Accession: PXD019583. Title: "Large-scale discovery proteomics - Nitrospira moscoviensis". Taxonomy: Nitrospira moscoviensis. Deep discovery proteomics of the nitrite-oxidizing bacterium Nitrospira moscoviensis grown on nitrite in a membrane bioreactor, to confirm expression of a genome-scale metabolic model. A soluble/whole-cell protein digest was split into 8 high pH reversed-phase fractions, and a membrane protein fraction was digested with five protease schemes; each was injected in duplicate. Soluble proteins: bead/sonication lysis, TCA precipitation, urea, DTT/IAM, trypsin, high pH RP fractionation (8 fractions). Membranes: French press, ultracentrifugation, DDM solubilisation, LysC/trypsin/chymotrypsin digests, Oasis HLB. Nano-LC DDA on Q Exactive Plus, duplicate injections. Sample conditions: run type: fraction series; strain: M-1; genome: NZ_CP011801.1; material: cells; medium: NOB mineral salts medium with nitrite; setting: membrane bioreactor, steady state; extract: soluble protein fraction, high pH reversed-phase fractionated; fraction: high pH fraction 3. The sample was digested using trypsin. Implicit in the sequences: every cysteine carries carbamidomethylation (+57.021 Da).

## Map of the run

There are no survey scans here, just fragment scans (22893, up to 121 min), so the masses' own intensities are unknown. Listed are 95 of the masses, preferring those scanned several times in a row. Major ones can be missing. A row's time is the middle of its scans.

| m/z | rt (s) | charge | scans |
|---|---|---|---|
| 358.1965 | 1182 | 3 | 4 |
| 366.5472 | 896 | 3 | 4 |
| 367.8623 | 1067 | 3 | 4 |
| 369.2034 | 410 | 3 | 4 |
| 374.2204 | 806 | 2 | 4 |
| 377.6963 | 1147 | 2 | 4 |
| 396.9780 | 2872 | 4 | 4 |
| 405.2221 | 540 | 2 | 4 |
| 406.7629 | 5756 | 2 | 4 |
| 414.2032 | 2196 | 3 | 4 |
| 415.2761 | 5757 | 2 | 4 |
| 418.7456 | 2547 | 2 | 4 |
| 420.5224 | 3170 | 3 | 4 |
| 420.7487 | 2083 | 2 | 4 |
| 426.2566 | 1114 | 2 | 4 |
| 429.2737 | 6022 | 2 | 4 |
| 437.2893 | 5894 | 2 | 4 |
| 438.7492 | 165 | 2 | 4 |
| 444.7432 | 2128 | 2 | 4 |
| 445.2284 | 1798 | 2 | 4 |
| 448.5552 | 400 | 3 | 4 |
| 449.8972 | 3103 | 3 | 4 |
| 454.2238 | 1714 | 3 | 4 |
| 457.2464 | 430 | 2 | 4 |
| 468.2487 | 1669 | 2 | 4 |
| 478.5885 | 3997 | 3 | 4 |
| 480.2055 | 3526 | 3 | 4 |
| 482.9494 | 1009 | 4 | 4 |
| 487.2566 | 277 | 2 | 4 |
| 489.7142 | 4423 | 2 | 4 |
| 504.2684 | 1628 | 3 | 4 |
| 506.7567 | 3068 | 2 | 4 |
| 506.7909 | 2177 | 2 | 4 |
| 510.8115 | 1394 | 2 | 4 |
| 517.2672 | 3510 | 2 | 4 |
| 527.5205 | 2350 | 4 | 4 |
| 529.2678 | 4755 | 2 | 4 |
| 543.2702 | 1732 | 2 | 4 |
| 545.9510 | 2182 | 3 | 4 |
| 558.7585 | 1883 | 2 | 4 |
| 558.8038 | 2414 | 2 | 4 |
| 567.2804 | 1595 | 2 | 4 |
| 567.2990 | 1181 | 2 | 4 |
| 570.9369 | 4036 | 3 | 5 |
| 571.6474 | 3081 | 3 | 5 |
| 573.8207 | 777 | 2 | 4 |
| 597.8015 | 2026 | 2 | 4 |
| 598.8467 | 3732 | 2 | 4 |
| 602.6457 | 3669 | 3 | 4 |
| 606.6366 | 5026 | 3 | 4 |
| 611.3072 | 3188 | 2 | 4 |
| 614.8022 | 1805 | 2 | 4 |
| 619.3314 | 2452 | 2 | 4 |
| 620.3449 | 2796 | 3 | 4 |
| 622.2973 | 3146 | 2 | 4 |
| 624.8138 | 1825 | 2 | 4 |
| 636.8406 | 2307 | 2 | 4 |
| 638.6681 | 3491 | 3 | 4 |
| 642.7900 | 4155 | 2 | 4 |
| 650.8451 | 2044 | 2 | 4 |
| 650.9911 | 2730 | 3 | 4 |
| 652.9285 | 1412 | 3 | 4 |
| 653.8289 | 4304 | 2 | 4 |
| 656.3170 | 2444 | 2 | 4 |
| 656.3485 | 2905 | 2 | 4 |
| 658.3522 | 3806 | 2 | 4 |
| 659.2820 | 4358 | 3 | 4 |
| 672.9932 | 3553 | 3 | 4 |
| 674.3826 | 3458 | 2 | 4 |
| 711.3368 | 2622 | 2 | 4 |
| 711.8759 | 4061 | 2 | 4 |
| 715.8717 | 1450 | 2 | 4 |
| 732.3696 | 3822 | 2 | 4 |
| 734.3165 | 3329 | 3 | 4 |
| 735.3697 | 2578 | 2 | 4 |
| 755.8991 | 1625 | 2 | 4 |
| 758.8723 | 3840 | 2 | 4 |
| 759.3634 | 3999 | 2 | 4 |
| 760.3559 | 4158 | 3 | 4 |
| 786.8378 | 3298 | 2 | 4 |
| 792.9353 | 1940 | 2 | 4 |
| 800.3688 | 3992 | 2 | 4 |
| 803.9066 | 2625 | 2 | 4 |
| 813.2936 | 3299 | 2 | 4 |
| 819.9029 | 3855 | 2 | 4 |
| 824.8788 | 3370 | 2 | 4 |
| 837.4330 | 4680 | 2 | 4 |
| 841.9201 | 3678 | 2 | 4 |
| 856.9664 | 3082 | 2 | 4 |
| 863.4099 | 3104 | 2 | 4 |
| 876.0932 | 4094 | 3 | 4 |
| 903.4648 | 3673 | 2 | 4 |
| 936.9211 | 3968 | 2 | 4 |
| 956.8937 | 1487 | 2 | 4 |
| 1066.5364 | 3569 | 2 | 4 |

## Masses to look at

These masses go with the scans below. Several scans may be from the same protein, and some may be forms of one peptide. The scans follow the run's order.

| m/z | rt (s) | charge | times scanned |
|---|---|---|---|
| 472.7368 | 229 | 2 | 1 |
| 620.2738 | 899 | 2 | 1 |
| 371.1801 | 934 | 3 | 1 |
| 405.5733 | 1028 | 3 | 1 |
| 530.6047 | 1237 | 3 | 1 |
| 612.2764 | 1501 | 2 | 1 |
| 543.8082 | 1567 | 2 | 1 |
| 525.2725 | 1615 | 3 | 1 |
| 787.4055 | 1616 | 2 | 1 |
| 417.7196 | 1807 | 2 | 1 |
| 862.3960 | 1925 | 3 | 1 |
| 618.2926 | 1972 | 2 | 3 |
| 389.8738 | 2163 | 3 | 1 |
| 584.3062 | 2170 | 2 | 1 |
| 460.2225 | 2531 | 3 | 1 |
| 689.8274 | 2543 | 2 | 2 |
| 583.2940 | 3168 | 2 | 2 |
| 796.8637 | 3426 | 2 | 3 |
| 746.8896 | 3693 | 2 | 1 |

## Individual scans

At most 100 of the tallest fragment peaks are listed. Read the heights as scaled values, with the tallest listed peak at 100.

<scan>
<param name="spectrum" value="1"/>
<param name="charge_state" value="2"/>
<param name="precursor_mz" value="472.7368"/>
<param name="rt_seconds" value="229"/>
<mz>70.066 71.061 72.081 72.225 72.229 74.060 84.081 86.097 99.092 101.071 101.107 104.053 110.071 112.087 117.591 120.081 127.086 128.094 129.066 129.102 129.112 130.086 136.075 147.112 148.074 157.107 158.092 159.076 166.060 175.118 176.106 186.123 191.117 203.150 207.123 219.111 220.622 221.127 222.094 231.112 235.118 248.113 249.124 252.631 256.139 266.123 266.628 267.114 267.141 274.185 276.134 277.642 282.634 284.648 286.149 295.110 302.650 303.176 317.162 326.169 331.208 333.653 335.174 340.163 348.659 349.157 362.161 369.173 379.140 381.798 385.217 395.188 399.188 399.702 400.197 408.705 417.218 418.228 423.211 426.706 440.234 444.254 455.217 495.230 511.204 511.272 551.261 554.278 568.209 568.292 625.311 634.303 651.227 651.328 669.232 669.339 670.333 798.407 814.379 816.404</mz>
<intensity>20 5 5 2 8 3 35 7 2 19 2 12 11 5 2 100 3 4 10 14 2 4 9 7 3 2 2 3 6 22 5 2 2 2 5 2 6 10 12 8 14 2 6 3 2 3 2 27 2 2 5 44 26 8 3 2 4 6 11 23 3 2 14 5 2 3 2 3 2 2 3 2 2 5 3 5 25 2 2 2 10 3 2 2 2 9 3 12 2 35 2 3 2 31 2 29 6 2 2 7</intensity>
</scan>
Assigned peaks:
- 74.060: imm(T)
- 101.071: a2
- 110.071: imm(H)
- 112.087: imm(R-NH3)
- 120.081: imm(F)
- 129.066: b2
- 129.112: imm(R)
- 157.107: y1-H2O
- 158.092: y1-NH3
- 159.076: int(TG)
- 175.118: y1
- 191.117: int(AF-CO)
- 219.111: int(AF)
- 221.127: int(FT-CO)
- 231.112: int(FT-H2O)
- 249.124: int(FT)
- 256.139: y4++
- 266.123: int(HQ)
- 276.134: b3
- 284.648: y5++
- 286.149: y2-NH3
- 303.176: y2
- 326.169: y6-H2O++
- 335.174: y6++
- 399.702: y7-H2O++
- 400.197: y7-NH3++
- 408.705: y7++
- 423.211: y3-NH3
- 440.234: y3
- 511.272: y4
- 551.261: y5-NH3
- 568.292: y5
- 651.328: y6-H2O
- 669.339: y6
- 798.407: y7-H2O
- 816.404: y7
Call: GAFTGAHQR
Match confidence: very high, 99%
Protein: Acetoacetate metabolism regulatory protein AtoC (atoC, A0A0K2GF92)

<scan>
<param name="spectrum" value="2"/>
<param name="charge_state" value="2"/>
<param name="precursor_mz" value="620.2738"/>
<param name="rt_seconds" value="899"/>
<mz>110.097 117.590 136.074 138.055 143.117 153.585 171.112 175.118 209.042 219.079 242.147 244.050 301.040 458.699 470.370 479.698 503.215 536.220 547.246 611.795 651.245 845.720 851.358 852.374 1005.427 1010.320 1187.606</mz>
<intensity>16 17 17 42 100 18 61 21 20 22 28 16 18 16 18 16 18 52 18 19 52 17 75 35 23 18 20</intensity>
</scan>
Assigned peaks:
- 143.117: a2
- 171.112: b2
- 175.118: y1
- 219.079: int(AM(+15.99))
- 242.147: b3
- 536.220: y4
- 651.245: y5
- 851.358: y7
- 1005.427: y9-CH4SO
Call: AVAM(+15.99)TVDCNSR
Match confidence: very high, 99%
Protein: Phosphoribosylformylglycinamidine synthase subunit PurL (purL, A0A0K2G9U4)

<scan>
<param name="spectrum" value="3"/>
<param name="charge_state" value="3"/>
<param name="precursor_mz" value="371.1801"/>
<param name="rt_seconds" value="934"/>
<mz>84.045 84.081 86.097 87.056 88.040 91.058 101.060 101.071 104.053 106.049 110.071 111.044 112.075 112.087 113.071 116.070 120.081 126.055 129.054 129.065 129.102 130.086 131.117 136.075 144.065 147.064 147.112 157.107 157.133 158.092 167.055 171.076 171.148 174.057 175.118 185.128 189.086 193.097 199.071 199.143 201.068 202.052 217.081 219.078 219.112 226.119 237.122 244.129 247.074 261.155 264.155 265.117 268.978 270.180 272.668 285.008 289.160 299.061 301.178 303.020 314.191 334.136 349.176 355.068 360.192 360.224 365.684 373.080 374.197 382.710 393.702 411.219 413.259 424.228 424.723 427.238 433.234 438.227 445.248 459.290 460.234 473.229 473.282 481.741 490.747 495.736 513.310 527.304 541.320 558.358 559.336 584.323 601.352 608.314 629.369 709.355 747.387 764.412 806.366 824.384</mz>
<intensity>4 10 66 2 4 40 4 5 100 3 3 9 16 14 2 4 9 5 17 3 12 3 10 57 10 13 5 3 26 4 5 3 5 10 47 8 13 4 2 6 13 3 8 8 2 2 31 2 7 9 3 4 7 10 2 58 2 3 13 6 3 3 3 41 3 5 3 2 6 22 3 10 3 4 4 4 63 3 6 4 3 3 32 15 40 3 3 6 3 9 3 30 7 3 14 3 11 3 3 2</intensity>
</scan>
Assigned peaks:
- 87.056: imm(N)
- 88.040: imm(D)
- 104.053: imm(M)
- 112.087: imm(R-NH3)
- 136.075: imm(Y)
- 157.107: y1-H2O
- 158.092: y1-NH3
- 175.118: y1
- 219.078: a2
- 247.074: b2
- 264.155: y4-NH3++
- 272.668: y4++
- 289.160: y7+++
- 301.178: y5++
- 314.191: y2-NH3
- 374.197: y6-NH3++
- 382.710: y6++
- 413.259: y3-NH3
- 424.228: y7-H2O++
- 424.723: y7-NH3++
- 427.238: int(GNVR)
- 433.234: y7++
- 481.741: y8-H2O++
- 490.747: y8++
- 527.304: y4-NH3
- 584.323: y5-NH3
- 601.352: y5
- 747.387: y6-NH3
- 764.412: y6
Call: MDTYGNVRR
Match confidence: very high, 99%
Protein: Putative Aminomethyltransferase, glycine cleavage system T protein (NITMOv2_0944, A0A0K2G8U3)

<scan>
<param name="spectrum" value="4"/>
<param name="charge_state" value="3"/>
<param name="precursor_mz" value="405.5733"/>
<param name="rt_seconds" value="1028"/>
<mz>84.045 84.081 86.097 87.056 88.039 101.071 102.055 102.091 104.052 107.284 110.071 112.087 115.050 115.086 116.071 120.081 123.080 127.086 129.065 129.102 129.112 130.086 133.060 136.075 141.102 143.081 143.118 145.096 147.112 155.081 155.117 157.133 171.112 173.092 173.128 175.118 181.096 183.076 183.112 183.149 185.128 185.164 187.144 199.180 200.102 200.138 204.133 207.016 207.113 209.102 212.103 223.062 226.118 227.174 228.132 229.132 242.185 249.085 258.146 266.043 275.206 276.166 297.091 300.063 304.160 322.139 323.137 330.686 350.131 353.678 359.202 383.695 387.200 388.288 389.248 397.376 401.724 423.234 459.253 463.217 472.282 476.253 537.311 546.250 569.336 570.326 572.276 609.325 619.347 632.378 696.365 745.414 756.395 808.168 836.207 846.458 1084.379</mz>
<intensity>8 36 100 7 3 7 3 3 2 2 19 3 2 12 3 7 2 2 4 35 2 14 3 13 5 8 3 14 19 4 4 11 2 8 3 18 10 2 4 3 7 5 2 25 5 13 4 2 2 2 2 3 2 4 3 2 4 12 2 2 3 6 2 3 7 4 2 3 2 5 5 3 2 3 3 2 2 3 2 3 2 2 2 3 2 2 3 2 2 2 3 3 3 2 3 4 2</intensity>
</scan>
Assigned peaks:
- 84.045: imm(Q-NH3)
- 84.081: imm(K-NH3)
- 86.097: imm(L/I)
- 87.056: imm(N)
- 88.039: imm(D)
- 101.071: imm(Q)
- 129.102: y1-H2O
- 130.086: y1-NH3
- 147.112: y1
- 199.180: a2
- 227.174: b2
- 275.206: y2
- 388.288: y3
- 459.253: y8++
- 745.414: y6
- 846.458: y7
Call: LIAATNQDLKK
Match confidence: very high, 99%
Protein: Acetoacetate metabolism regulatory protein AtoC (atoC, A0A0K2GF92)

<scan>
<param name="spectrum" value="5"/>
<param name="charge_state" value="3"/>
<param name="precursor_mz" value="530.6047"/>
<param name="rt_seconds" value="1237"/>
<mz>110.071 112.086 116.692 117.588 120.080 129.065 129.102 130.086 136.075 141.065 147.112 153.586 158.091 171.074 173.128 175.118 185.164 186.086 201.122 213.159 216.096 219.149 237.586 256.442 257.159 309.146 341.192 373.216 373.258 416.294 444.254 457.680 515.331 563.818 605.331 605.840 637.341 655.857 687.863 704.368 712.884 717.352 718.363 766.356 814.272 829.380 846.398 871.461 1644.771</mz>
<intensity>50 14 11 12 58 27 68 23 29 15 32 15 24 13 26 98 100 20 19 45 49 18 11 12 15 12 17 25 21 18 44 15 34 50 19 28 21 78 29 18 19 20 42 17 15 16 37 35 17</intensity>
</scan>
Assigned peaks:
- 112.086: imm(R-NH3)
- 158.091: y1-NH3
- 175.118: y1
- 216.096: b2
- 257.159: y2-NH3
- 373.258: y3
- 515.331: y5
- 563.818: y11++
- 637.341: y12++
- 687.863: y13++
- 871.461: y9
Call: TNTM(+15.99)VRPGSDAAVVR
Match confidence: very high, 99%
Protein: Phosphoribosylformylglycinamidine synthase subunit PurL (purL, A0A0K2G9U4)

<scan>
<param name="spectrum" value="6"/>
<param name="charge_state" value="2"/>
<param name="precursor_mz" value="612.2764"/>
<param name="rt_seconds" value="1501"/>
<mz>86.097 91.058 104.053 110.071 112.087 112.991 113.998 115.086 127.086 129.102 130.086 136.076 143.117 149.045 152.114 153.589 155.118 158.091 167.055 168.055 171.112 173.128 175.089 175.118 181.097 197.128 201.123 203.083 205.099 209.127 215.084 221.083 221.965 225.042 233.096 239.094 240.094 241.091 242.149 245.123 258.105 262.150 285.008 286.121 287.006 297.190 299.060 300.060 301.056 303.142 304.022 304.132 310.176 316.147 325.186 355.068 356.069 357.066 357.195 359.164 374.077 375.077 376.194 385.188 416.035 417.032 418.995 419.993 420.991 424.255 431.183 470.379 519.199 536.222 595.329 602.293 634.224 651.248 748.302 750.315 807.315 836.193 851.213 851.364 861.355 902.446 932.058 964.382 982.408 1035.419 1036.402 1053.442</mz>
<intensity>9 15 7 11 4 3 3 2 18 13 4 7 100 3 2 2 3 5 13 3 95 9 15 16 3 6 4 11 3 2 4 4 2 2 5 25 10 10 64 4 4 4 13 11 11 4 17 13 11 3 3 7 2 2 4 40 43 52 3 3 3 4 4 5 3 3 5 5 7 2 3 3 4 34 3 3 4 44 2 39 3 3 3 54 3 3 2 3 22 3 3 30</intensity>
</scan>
Relative to scan 2, this peptide measures about 15.99 Da lighter. Recurring here: scan 2's b2, b3, y1, y4, y5 and y7.
Assigned peaks:
- 104.053: imm(M)
- 112.087: imm(R-NH3)
- 143.117: a2
- 158.091: y1-NH3
- 171.112: b2
- 173.128: int(TV-CO)
- 175.089: int(AM-CO)
- 175.118: y1
- 201.123: int(TV)
- 203.083: int(AM)
- 205.099: int(MT-CO)
- 215.084: int(MT-H2O)
- 233.096: int(MT)
- 242.149: b3
- 245.123: y2-NH3
- 262.150: y2
- 286.121: int(AMT-H2O)
- 304.132: int(AMT)
- 316.147: int(TVD)
- 359.164: y3-NH3
- 376.194: y3
- 519.199: y4-NH3
- 536.222: y4
- 634.224: y5-NH3
- 651.248: y5
- 750.315: y6
- 851.364: y7
- 982.408: y8
- 1053.442: y9
Call: AVAMTVDCNSR
Match confidence: very high, 99%
Protein: Phosphoribosylformylglycinamidine synthase subunit PurL (purL, A0A0K2G9U4)

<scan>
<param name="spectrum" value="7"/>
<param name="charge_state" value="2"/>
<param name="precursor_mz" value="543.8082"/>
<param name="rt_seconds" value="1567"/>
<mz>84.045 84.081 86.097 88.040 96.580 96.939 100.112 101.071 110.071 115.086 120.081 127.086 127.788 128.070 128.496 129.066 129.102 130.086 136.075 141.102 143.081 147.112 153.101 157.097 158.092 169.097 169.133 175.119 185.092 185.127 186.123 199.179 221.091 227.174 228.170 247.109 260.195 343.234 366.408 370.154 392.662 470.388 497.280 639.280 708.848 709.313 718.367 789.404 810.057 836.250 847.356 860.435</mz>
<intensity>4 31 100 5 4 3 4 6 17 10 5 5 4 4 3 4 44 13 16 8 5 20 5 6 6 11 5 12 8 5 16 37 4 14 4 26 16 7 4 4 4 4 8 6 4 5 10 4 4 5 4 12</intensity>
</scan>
Relative to scan 4, this peptide measures about 128.10 Da lighter. Shared peaks include that scan's b2 and y1. Shifted by that mass: scan 4's y3 to 260.195 (y2 here), y7 to 718.367 (y6 here).
Assigned peaks:
- 84.045: imm(Q-NH3)
- 84.081: imm(K-NH3)
- 86.097: imm(L/I)
- 88.040: imm(D)
- 101.071: imm(Q)
- 129.102: y1-H2O
- 130.086: y1-NH3
- 147.112: y1
- 199.179: a2
- 227.174: b2
- 260.195: y2
- 718.367: y6
- 789.404: y7
- 860.435: y8
Call: LIAATNQDLK
Match confidence: very high, 99%
Protein: Acetoacetate metabolism regulatory protein AtoC (atoC, A0A0K2GF92)

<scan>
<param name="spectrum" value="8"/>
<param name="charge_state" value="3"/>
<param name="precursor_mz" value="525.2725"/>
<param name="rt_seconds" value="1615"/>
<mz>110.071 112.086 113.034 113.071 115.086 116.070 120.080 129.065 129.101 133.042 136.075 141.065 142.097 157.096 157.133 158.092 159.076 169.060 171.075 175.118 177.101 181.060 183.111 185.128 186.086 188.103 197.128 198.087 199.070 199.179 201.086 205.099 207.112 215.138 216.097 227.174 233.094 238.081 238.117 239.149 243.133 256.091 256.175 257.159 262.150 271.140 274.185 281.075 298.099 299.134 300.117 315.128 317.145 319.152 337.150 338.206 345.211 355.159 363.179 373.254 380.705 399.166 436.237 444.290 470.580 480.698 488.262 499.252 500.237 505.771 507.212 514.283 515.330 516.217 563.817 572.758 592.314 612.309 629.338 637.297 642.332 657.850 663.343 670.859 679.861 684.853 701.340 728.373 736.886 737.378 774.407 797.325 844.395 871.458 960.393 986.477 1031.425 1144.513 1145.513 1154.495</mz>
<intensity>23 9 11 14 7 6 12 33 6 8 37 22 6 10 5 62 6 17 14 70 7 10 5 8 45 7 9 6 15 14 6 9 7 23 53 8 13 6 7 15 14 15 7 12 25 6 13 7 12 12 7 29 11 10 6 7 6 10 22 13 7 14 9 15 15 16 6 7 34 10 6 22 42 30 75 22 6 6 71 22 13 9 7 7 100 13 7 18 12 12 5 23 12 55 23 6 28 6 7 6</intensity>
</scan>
Relative to scan 5, this peptide measures about 16.00 Da lighter. The peaks in common include scan 5's b2, y1, y3, y5, y9 and y11++. Shifted by that mass, divided by the ion's charge: that scan's y12++ to 629.338, y13++ to 679.861.
Assigned peaks:
- 112.086: imm(R-NH3)
- 158.092: y1-NH3
- 175.118: y1
- 188.103: a2
- 198.087: b2-H2O
- 199.070: b2-NH3
- 205.099: int(TM-CO)
- 216.097: b2
- 233.094: int(TM)
- 256.175: y2-H2O
- 257.159: y2-NH3
- 274.185: y2
- 299.134: b3-H2O
- 300.117: b3-NH3
- 317.145: b3
- 373.254: y3
- 436.237: y9++
- 444.290: y4
- 488.262: int(TMVR)
- 505.771: y10-NH3++
- 514.283: y10++
- 515.330: y5
- 563.817: y11++
- 629.338: y12++
- 670.859: y13-H2O++
- 679.861: y13++
- 728.373: y14-NH3++
- 736.886: y14++
- 774.407: y8
- 871.458: y9
Call: TNTMVRPGSDAAVVR
Match confidence: very high, 99%
Protein: Phosphoribosylformylglycinamidine synthase subunit PurL (purL, A0A0K2G9U4)
Probable co-eluting peptide: NAEIIAYCHHGMR [z=3] - b2 186.086, b3 315.128, y3 363.179, y4 500.237, y5 637.297, y6 797.325, y7 960.393, y8 1031.425, y9 1144.513

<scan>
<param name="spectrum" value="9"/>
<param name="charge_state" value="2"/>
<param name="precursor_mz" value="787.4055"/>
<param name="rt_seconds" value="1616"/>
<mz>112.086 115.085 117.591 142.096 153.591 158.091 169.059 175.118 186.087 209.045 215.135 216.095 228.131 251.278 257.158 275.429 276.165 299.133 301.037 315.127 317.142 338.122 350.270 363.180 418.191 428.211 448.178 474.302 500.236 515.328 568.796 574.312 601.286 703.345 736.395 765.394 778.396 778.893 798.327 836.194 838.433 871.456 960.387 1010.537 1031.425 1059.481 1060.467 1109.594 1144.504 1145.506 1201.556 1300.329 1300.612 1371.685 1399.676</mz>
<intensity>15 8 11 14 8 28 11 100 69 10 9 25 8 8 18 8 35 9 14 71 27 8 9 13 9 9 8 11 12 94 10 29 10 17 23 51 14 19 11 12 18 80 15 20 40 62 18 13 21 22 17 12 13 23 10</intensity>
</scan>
Same neutral mass as scan 8, at another charge and at about the same time. The peaks in common include scan 8's b2, b3, y1, y5 and y9.
Assigned peaks:
- 112.086: imm(R-NH3)
- 158.091: y1-NH3
- 175.118: y1
- 216.095: b2
- 257.158: y2-NH3
- 299.133: b3-H2O
- 317.142: b3
- 448.178: b4
- 515.328: y5
- 601.286: b12++
- 703.345: b6
- 778.396: p-H2O++
- 778.893: p-NH3++
- 871.456: y9
- 1010.537: y10-NH3
- 1059.481: b10
- 1109.594: y11-NH3
- 1201.556: b12
- 1300.612: b13
- 1371.685: a14
- 1399.676: b14
Call: TNTMVRPGSDAAVVR
Match confidence: very high, 99%
Protein: Phosphoribosylformylglycinamidine synthase subunit PurL (purL, A0A0K2G9U4)
Probable co-eluting peptide: NAEIIAYCHHGMR [z=2] - b2 186.087, b3 315.127, y3 363.180, b4 428.211, y4 500.236, y7 960.387, y8 1031.425, y9 1144.504

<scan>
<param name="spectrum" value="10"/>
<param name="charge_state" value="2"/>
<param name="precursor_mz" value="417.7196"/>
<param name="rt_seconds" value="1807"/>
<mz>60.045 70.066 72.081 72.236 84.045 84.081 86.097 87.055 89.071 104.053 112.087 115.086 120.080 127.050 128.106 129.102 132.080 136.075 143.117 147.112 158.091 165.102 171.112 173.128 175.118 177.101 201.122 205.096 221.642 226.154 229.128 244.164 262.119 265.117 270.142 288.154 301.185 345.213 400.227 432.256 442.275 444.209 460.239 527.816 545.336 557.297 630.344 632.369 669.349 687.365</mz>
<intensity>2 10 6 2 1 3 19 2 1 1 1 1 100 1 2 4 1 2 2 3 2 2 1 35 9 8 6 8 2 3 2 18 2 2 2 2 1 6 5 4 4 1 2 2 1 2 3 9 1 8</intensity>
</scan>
Assigned peaks:
- 70.066: imm(P)
- 84.081: imm(K-NH3)
- 86.097: imm(L/I)
- 120.080: imm(F)
- 129.102: y1-H2O
- 143.117: int(GL-CO)
- 147.112: y1
- 171.112: int(GL)
- 177.101: a2
- 205.096: b2
- 226.154: y2-H2O
- 244.164: y2
- 262.119: b3
- 345.213: y3
- 460.239: y4
- 630.344: y6
- 669.349: y7-H2O
- 687.365: y7
Call: FGGLDTPK
Match confidence: very high, 99%
Protein: Phosphoribosylformylglycinamidine synthase subunit PurL (purL, A0A0K2G9U4)

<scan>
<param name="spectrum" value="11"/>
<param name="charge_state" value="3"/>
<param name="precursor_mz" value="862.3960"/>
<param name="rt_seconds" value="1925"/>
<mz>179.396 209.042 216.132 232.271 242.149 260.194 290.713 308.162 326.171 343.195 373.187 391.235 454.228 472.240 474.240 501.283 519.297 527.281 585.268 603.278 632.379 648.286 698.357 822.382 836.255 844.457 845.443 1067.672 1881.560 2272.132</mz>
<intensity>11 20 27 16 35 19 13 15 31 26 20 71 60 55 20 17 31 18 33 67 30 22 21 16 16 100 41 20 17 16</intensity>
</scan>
Assigned peaks: nothing assigned
Call: no peptide assigned

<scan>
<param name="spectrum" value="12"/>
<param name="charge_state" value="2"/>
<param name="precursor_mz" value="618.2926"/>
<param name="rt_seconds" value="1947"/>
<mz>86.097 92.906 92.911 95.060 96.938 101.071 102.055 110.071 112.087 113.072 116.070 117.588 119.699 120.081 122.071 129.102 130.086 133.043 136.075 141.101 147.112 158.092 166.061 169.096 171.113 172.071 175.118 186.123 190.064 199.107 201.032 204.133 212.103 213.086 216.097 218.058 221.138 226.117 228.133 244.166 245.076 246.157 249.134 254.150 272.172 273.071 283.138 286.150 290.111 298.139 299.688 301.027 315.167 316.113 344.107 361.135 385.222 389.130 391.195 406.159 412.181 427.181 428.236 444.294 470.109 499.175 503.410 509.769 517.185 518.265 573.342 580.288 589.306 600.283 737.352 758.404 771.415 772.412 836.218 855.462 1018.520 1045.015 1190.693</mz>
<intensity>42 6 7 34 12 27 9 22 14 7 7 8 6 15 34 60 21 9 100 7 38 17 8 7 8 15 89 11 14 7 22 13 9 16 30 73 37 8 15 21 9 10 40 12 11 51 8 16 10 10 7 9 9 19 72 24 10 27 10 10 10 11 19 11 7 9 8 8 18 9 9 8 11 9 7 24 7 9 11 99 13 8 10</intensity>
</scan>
Assigned peaks:
- 101.071: imm(Q)
- 102.055: imm(E)
- 112.087: imm(R-NH3)
- 133.043: imm(C(cam))
- 136.075: imm(Y)
- 158.092: y1-NH3
- 175.118: y1
- 190.064: a2
- 218.058: b2
- 246.157: y2
- 283.138: int(PGQ)
- 412.181: int(PGQE)
- 428.236: y8++
- 444.294: y4
- 509.769: y9++
- 517.185: b5-H2O
- 573.342: y5
- 758.404: y7
- 855.462: y8
- 1018.520: y9
Call: GCYPGQEVVAR
Match confidence: very high, 99%
Protein: Putative Aminomethyltransferase, glycine cleavage system T protein (NITMOv2_0944, A0A0K2G8U3)

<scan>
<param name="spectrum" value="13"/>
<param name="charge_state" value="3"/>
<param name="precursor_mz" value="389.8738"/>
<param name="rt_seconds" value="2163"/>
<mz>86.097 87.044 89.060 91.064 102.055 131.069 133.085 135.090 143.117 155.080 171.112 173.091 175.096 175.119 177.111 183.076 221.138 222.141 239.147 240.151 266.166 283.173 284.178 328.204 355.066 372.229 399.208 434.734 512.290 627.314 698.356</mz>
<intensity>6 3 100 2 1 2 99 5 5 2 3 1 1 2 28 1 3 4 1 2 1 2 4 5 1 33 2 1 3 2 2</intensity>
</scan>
Assigned peaks:
- 86.097: imm(L/I)
- 102.055: a1
- 173.091: a2
- 175.119: y1
- 183.076: b2-H2O
- 399.208: y3
- 434.734: y8++
- 512.290: y4
- 627.314: y5
- 698.356: y6
Call: EAVGLADLSHR
Match confidence: high, 90%
Protein: Putative Aminomethyltransferase, glycine cleavage system T protein (NITMOv2_0944, A0A0K2G8U3)

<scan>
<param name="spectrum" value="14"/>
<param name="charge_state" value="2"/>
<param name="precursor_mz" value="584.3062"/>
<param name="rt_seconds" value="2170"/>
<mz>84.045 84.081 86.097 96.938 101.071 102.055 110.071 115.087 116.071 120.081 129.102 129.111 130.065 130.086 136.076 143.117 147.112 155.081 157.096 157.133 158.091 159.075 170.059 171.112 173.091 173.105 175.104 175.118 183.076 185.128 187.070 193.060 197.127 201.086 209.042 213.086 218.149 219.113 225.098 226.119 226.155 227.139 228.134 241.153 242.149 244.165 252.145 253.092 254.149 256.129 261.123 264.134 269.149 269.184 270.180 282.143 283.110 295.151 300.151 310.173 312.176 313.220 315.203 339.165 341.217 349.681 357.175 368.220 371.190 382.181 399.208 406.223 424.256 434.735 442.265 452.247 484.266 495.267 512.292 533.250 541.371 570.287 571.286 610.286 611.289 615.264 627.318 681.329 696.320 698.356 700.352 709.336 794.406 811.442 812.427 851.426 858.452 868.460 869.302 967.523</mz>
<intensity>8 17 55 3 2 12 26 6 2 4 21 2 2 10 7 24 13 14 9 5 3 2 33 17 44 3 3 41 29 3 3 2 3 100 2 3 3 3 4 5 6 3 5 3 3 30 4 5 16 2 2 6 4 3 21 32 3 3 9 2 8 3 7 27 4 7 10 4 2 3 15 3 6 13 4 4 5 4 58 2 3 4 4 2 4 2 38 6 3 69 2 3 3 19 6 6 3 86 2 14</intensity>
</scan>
Same neutral mass as scan 13, in a different charge state and at about the same time. Recurring here: that scan's y1, y3, y4, y5, y6 and y8++.
Assigned peaks:
- 84.045: imm(E-H2O)
- 86.097: imm(L/I)
- 102.055: a1
- 110.071: imm(H)
- 129.102: int(VG-CO)
- 143.117: int(AV-CO)
- 157.096: int(VG)
- 157.133: int(LA-CO)
- 158.091: y1-NH3
- 159.075: int(AD-CO)
- 171.112: int(AV)
- 173.091: a2
- 175.118: y1
- 183.076: b2-H2O
- 185.128: int(LA)
- 187.070: int(AD)
- 201.086: b2
- 225.098: int(SH)
- 228.134: int(AVG)
- 242.149: int(GLA)
- 270.180: int(VGL)
- 282.143: b3-H2O
- 295.151: y2-NH3
- 300.151: b3
- 312.176: y2
- 339.165: b4-H2O
- 341.217: int(AVGL)
- 349.681: y6++
- 357.175: b4
- 382.181: y3-NH3
- 399.208: y3
- 406.223: y7++
- 434.735: y8++
- 452.247: b5-H2O
- 484.266: y9++
- 495.267: y4-NH3
- 512.292: y4
- 610.286: y5-NH3
- 627.318: y5
- 681.329: y6-NH3
- 698.356: y6
- 794.406: y7-NH3
- 811.442: y7
- 851.426: y8-NH3
- 868.460: y8
- 967.523: y9
Call: EAVGLADLSHR
Match confidence: very high, 99%
Protein: Putative Aminomethyltransferase, glycine cleavage system T protein (NITMOv2_0944, A0A0K2G8U3)

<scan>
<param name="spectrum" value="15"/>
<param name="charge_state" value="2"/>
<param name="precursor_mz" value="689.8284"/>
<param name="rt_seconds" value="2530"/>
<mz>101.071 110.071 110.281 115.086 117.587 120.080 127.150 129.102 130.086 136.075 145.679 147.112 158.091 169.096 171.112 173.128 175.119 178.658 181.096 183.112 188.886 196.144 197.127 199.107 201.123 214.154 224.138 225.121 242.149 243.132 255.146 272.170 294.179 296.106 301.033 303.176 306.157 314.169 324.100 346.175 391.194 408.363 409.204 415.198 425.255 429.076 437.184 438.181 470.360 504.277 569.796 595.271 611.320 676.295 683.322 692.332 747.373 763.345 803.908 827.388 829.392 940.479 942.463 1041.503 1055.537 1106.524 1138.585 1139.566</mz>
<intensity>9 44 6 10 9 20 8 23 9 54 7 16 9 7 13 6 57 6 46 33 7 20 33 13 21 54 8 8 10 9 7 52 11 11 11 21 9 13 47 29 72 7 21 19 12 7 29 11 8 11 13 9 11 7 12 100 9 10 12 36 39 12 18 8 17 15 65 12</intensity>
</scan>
Assigned peaks:
- 110.071: imm(H)
- 136.075: imm(Y)
- 158.091: y1-NH3
- 175.119: y1
- 296.106: a2
- 303.176: y3
- 324.100: b2
- 415.198: y7++
- 437.184: b3
- 692.332: y6
- 829.392: y7
Call: YCLLHPYEGAR
Match confidence: very high, 99%
Protein: Phosphoribosylformylglycinamidine synthase subunit PurL (purL, A0A0K2G9U4)

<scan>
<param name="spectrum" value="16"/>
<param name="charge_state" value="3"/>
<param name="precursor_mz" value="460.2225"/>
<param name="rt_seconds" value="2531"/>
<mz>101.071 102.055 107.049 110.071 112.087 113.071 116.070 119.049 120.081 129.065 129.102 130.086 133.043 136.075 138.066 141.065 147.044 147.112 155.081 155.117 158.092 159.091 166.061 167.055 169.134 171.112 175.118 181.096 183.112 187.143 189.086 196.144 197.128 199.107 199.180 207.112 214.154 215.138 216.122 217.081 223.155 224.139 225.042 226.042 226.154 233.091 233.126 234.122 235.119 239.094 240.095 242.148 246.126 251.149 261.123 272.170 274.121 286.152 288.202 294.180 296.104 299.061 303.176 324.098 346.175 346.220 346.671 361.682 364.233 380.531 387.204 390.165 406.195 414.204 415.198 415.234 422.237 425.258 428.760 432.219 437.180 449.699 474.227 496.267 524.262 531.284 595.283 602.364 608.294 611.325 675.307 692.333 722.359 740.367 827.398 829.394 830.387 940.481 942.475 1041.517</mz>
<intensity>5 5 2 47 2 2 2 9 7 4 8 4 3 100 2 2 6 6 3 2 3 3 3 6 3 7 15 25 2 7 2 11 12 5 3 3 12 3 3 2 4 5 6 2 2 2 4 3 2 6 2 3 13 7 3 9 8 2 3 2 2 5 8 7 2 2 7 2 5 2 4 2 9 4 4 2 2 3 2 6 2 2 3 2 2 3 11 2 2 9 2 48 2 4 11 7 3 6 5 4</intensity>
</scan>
The same neutral mass as scan 15, at another charge and at about the same time. Recurring here: scan 15's b2, b3, y1, y3, y6, y7 and y7++.
Assigned peaks:
- 101.071: int(GA-CO)
- 102.055: imm(E)
- 110.071: imm(H)
- 112.087: imm(R-NH3)
- 129.065: int(GA)
- 133.043: imm(C(cam))
- 136.075: imm(Y)
- 158.092: y1-NH3
- 175.118: y1
- 223.155: int(LH-CO)
- 233.126: int(PY-CO)
- 235.119: int(HP)
- 246.126: int(CL-CO)
- 251.149: int(LH)
- 261.123: int(PY)
- 274.121: int(CL)
- 286.152: y3-NH3
- 296.104: a2
- 303.176: y3
- 324.098: b2
- 346.671: y6++
- 364.233: int(LLH)
- 387.204: int(CLL)
- 390.165: int(PYE)
- 406.195: y7-H2O++
- 414.204: y4-H2O
- 415.198: y7++
- 432.219: y4
- 437.180: b3
- 474.227: b7++
- 524.262: int(CLLH)
- 595.283: y5
- 608.294: y10++
- 675.307: y6-NH3
- 692.333: y6
- 829.394: y7
- 942.475: y8
Call: YCLLHPYEGAR
Match confidence: very high, 99%
Protein: Phosphoribosylformylglycinamidine synthase subunit PurL (purL, A0A0K2G9U4)
Probable co-eluting peptide: QLPTLSEGEHLR [z=3] - b2 242.148, y2 288.202, y3 425.258, y5 611.325, y6 740.367, y7 827.398, y8 940.481

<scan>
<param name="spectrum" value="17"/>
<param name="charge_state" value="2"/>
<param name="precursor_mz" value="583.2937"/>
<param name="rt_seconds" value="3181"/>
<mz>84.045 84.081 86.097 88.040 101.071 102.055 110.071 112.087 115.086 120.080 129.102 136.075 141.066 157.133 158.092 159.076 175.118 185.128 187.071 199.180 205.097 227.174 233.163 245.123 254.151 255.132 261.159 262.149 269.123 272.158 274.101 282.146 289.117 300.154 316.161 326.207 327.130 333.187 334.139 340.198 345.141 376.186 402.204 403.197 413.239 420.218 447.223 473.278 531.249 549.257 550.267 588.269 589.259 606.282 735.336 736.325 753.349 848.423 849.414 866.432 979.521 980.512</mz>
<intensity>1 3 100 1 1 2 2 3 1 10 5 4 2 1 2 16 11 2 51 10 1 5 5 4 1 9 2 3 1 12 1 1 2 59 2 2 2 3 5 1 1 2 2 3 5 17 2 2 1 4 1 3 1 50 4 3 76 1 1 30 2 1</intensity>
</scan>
Assigned peaks:
- 84.045: imm(E-H2O)
- 86.097: imm(L/I)
- 88.040: a1
- 102.055: imm(E)
- 112.087: imm(R-NH3)
- 120.080: imm(F)
- 157.133: int(AL-CO)
- 158.092: y1-NH3
- 159.076: a2
- 175.118: y1
- 185.128: int(AL)
- 187.071: b2
- 199.180: int(LL-CO)
- 205.097: int(FG)
- 227.174: int(LL)
- 233.163: int(LF-CO)
- 245.123: y2-NH3
- 261.159: int(LF)
- 262.149: y2
- 272.158: a3
- 274.101: int(GES)
- 282.146: b3-H2O
- 300.154: b3
- 316.161: y3-NH3
- 333.187: y3
- 334.139: int(FGE)
- 345.141: int(GESA)
- 402.204: y4-H2O
- 403.197: y4-NH3
- 413.239: b4
- 420.218: y4
- 447.223: int(LFGE)
- 531.249: y5-H2O
- 549.257: y5
- 588.269: y6-H2O
- 589.259: y6-NH3
- 606.282: y6
- 735.336: y7-H2O
- 736.325: y7-NH3
- 753.349: y7
- 848.423: y8-H2O
- 849.414: y8-NH3
- 866.432: y8
- 979.521: y9
Call: DALLFGESASR
Match confidence: very high, 99%
Protein: Phosphoribosylformylglycinamidine synthase subunit PurL (purL, A0A0K2G9U4)

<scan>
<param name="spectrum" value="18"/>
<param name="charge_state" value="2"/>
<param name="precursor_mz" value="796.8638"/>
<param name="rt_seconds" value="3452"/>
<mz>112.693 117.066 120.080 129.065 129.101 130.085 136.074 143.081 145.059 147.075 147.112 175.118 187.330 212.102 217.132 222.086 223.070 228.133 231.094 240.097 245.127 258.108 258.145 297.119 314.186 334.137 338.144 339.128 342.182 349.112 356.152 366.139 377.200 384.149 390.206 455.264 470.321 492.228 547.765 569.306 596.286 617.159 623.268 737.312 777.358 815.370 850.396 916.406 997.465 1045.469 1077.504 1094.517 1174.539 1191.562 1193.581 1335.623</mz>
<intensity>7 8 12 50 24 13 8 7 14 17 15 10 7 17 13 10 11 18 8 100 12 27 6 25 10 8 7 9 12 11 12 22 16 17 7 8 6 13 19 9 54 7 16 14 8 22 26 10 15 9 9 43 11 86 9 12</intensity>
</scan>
Assigned peaks:
- 117.066: int(GS-CO)
- 120.080: imm(F)
- 129.101: y1-H2O
- 130.085: y1-NH3
- 145.059: int(GS)
- 147.112: y1
- 217.132: int(PF-CO)
- 228.133: int(LN)
- 240.097: b2-H2O
- 245.127: int(PF)
- 258.108: b2
- 258.145: y2-H2O
- 297.119: b3-H2O
- 342.182: int(PPF)
- 377.200: y3
- 384.149: b4-H2O
- 455.264: int(PPFL)
- 492.228: y4
- 547.765: y9++
- 569.306: int(PPFLN)
- 596.286: y10++
- 623.268: y5
- 737.312: y6
- 850.396: y7
- 997.465: y8
- 1094.517: y9
- 1174.539: y10-NH3
- 1191.562: y10
- 1335.623: y12
Call: EQGSPPFLNMDTEK
Match confidence: very high, 99%
Protein: Phosphoribosylformylglycinamidine synthase subunit PurL (purL, A0A0K2G9U4)

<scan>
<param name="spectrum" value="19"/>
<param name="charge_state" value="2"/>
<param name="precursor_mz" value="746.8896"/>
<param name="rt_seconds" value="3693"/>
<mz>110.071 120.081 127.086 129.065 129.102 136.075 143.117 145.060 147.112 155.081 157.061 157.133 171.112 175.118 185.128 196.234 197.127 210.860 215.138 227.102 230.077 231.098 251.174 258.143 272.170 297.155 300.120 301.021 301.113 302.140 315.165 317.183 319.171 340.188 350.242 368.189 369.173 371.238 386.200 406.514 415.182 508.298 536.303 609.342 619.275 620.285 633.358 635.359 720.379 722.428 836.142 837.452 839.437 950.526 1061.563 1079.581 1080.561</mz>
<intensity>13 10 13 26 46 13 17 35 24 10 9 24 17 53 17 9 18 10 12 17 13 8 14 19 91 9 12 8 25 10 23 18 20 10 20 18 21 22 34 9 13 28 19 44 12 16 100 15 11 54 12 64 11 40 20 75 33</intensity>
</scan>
Assigned peaks:
- 110.071: imm(H)
- 129.065: b2
- 143.117: int(GI-CO)
- 171.112: int(GI)
- 175.118: y1
- 197.127: int(VP)
- 215.138: int(LT)
- 230.077: int(GN(+0.98)G)
- 272.170: y2
- 301.113: b4
- 371.238: y3
- 415.182: int(N(+0.98)GIE)
- 508.298: y4
- 609.342: y5
- 722.428: y6
- 837.452: y7
- 1061.563: y9-H2O
- 1079.581: y9
Call: AGN(+0.98)GIELDLTHVPR
Match confidence: high, 90%
Protein: Phosphoribosylformylglycinamidine synthase subunit PurL (purL, A0A0K2G9U4)

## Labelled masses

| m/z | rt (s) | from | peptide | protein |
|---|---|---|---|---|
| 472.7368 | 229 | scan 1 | GAFTGAHQR | atoC |
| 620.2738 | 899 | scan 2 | AVAM(+15.99)TVDCNSR | purL |
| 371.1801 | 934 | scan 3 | MDTYGNVRR | Putative Aminomethyltransferase, glycine cleavage system T protein (A0A0K2G8U3) |
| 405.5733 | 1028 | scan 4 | LIAATNQDLKK | atoC |
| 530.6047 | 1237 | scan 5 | TNTM(+15.99)VRPGSDAAVVR | purL |
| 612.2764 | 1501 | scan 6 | AVAMTVDCNSR | purL |
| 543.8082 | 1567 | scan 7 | LIAATNQDLK | atoC |
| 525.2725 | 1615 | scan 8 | TNTMVRPGSDAAVVR | purL |
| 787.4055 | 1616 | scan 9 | TNTMVRPGSDAAVVR | purL |
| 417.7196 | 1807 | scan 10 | FGGLDTPK | purL |
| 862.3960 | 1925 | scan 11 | unknown | - |
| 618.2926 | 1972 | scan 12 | GCYPGQEVVAR | Putative Aminomethyltransferase, glycine cleavage system T protein (A0A0K2G8U3) |
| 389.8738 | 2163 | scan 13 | EAVGLADLSHR | Putative Aminomethyltransferase, glycine cleavage system T protein (A0A0K2G8U3) |
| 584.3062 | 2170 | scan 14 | EAVGLADLSHR | Putative Aminomethyltransferase, glycine cleavage system T protein (A0A0K2G8U3) |
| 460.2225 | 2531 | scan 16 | YCLLHPYEGAR | purL |
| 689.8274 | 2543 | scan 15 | YCLLHPYEGAR | purL |
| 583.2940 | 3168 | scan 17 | DALLFGESASR | purL |
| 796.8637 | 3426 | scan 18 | EQGSPPFLNMDTEK | purL |
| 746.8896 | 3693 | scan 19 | AGN(+0.98)GIELDLTHVPR | purL |

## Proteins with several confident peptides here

- Scans 1, 4 and 7: 3 peptides of Acetoacetate metabolism regulatory protein AtoC (atoC, A0A0K2GF92). These scans cover residues 219-227 and 280-290 of its 463 residues.
- Scans 2, 5, 6, 8, 9, 10, 15, 16, 17, 18 and 19: 7 peptides of Phosphoribosylformylglycinamidine synthase subunit PurL (purL, A0A0K2G9U4). These scans cover residues 129-136, 280-293, 427-441, 448-469, 594-607 and 663-673 of its 743 residues.
- Scans 3, 12, 13 and 14: 3 peptides of Putative Aminomethyltransferase, glycine cleavage system T protein (NITMOv2_0944, A0A0K2G8U3). These scans cover residues 55-65 and 278-297 of its 373 residues.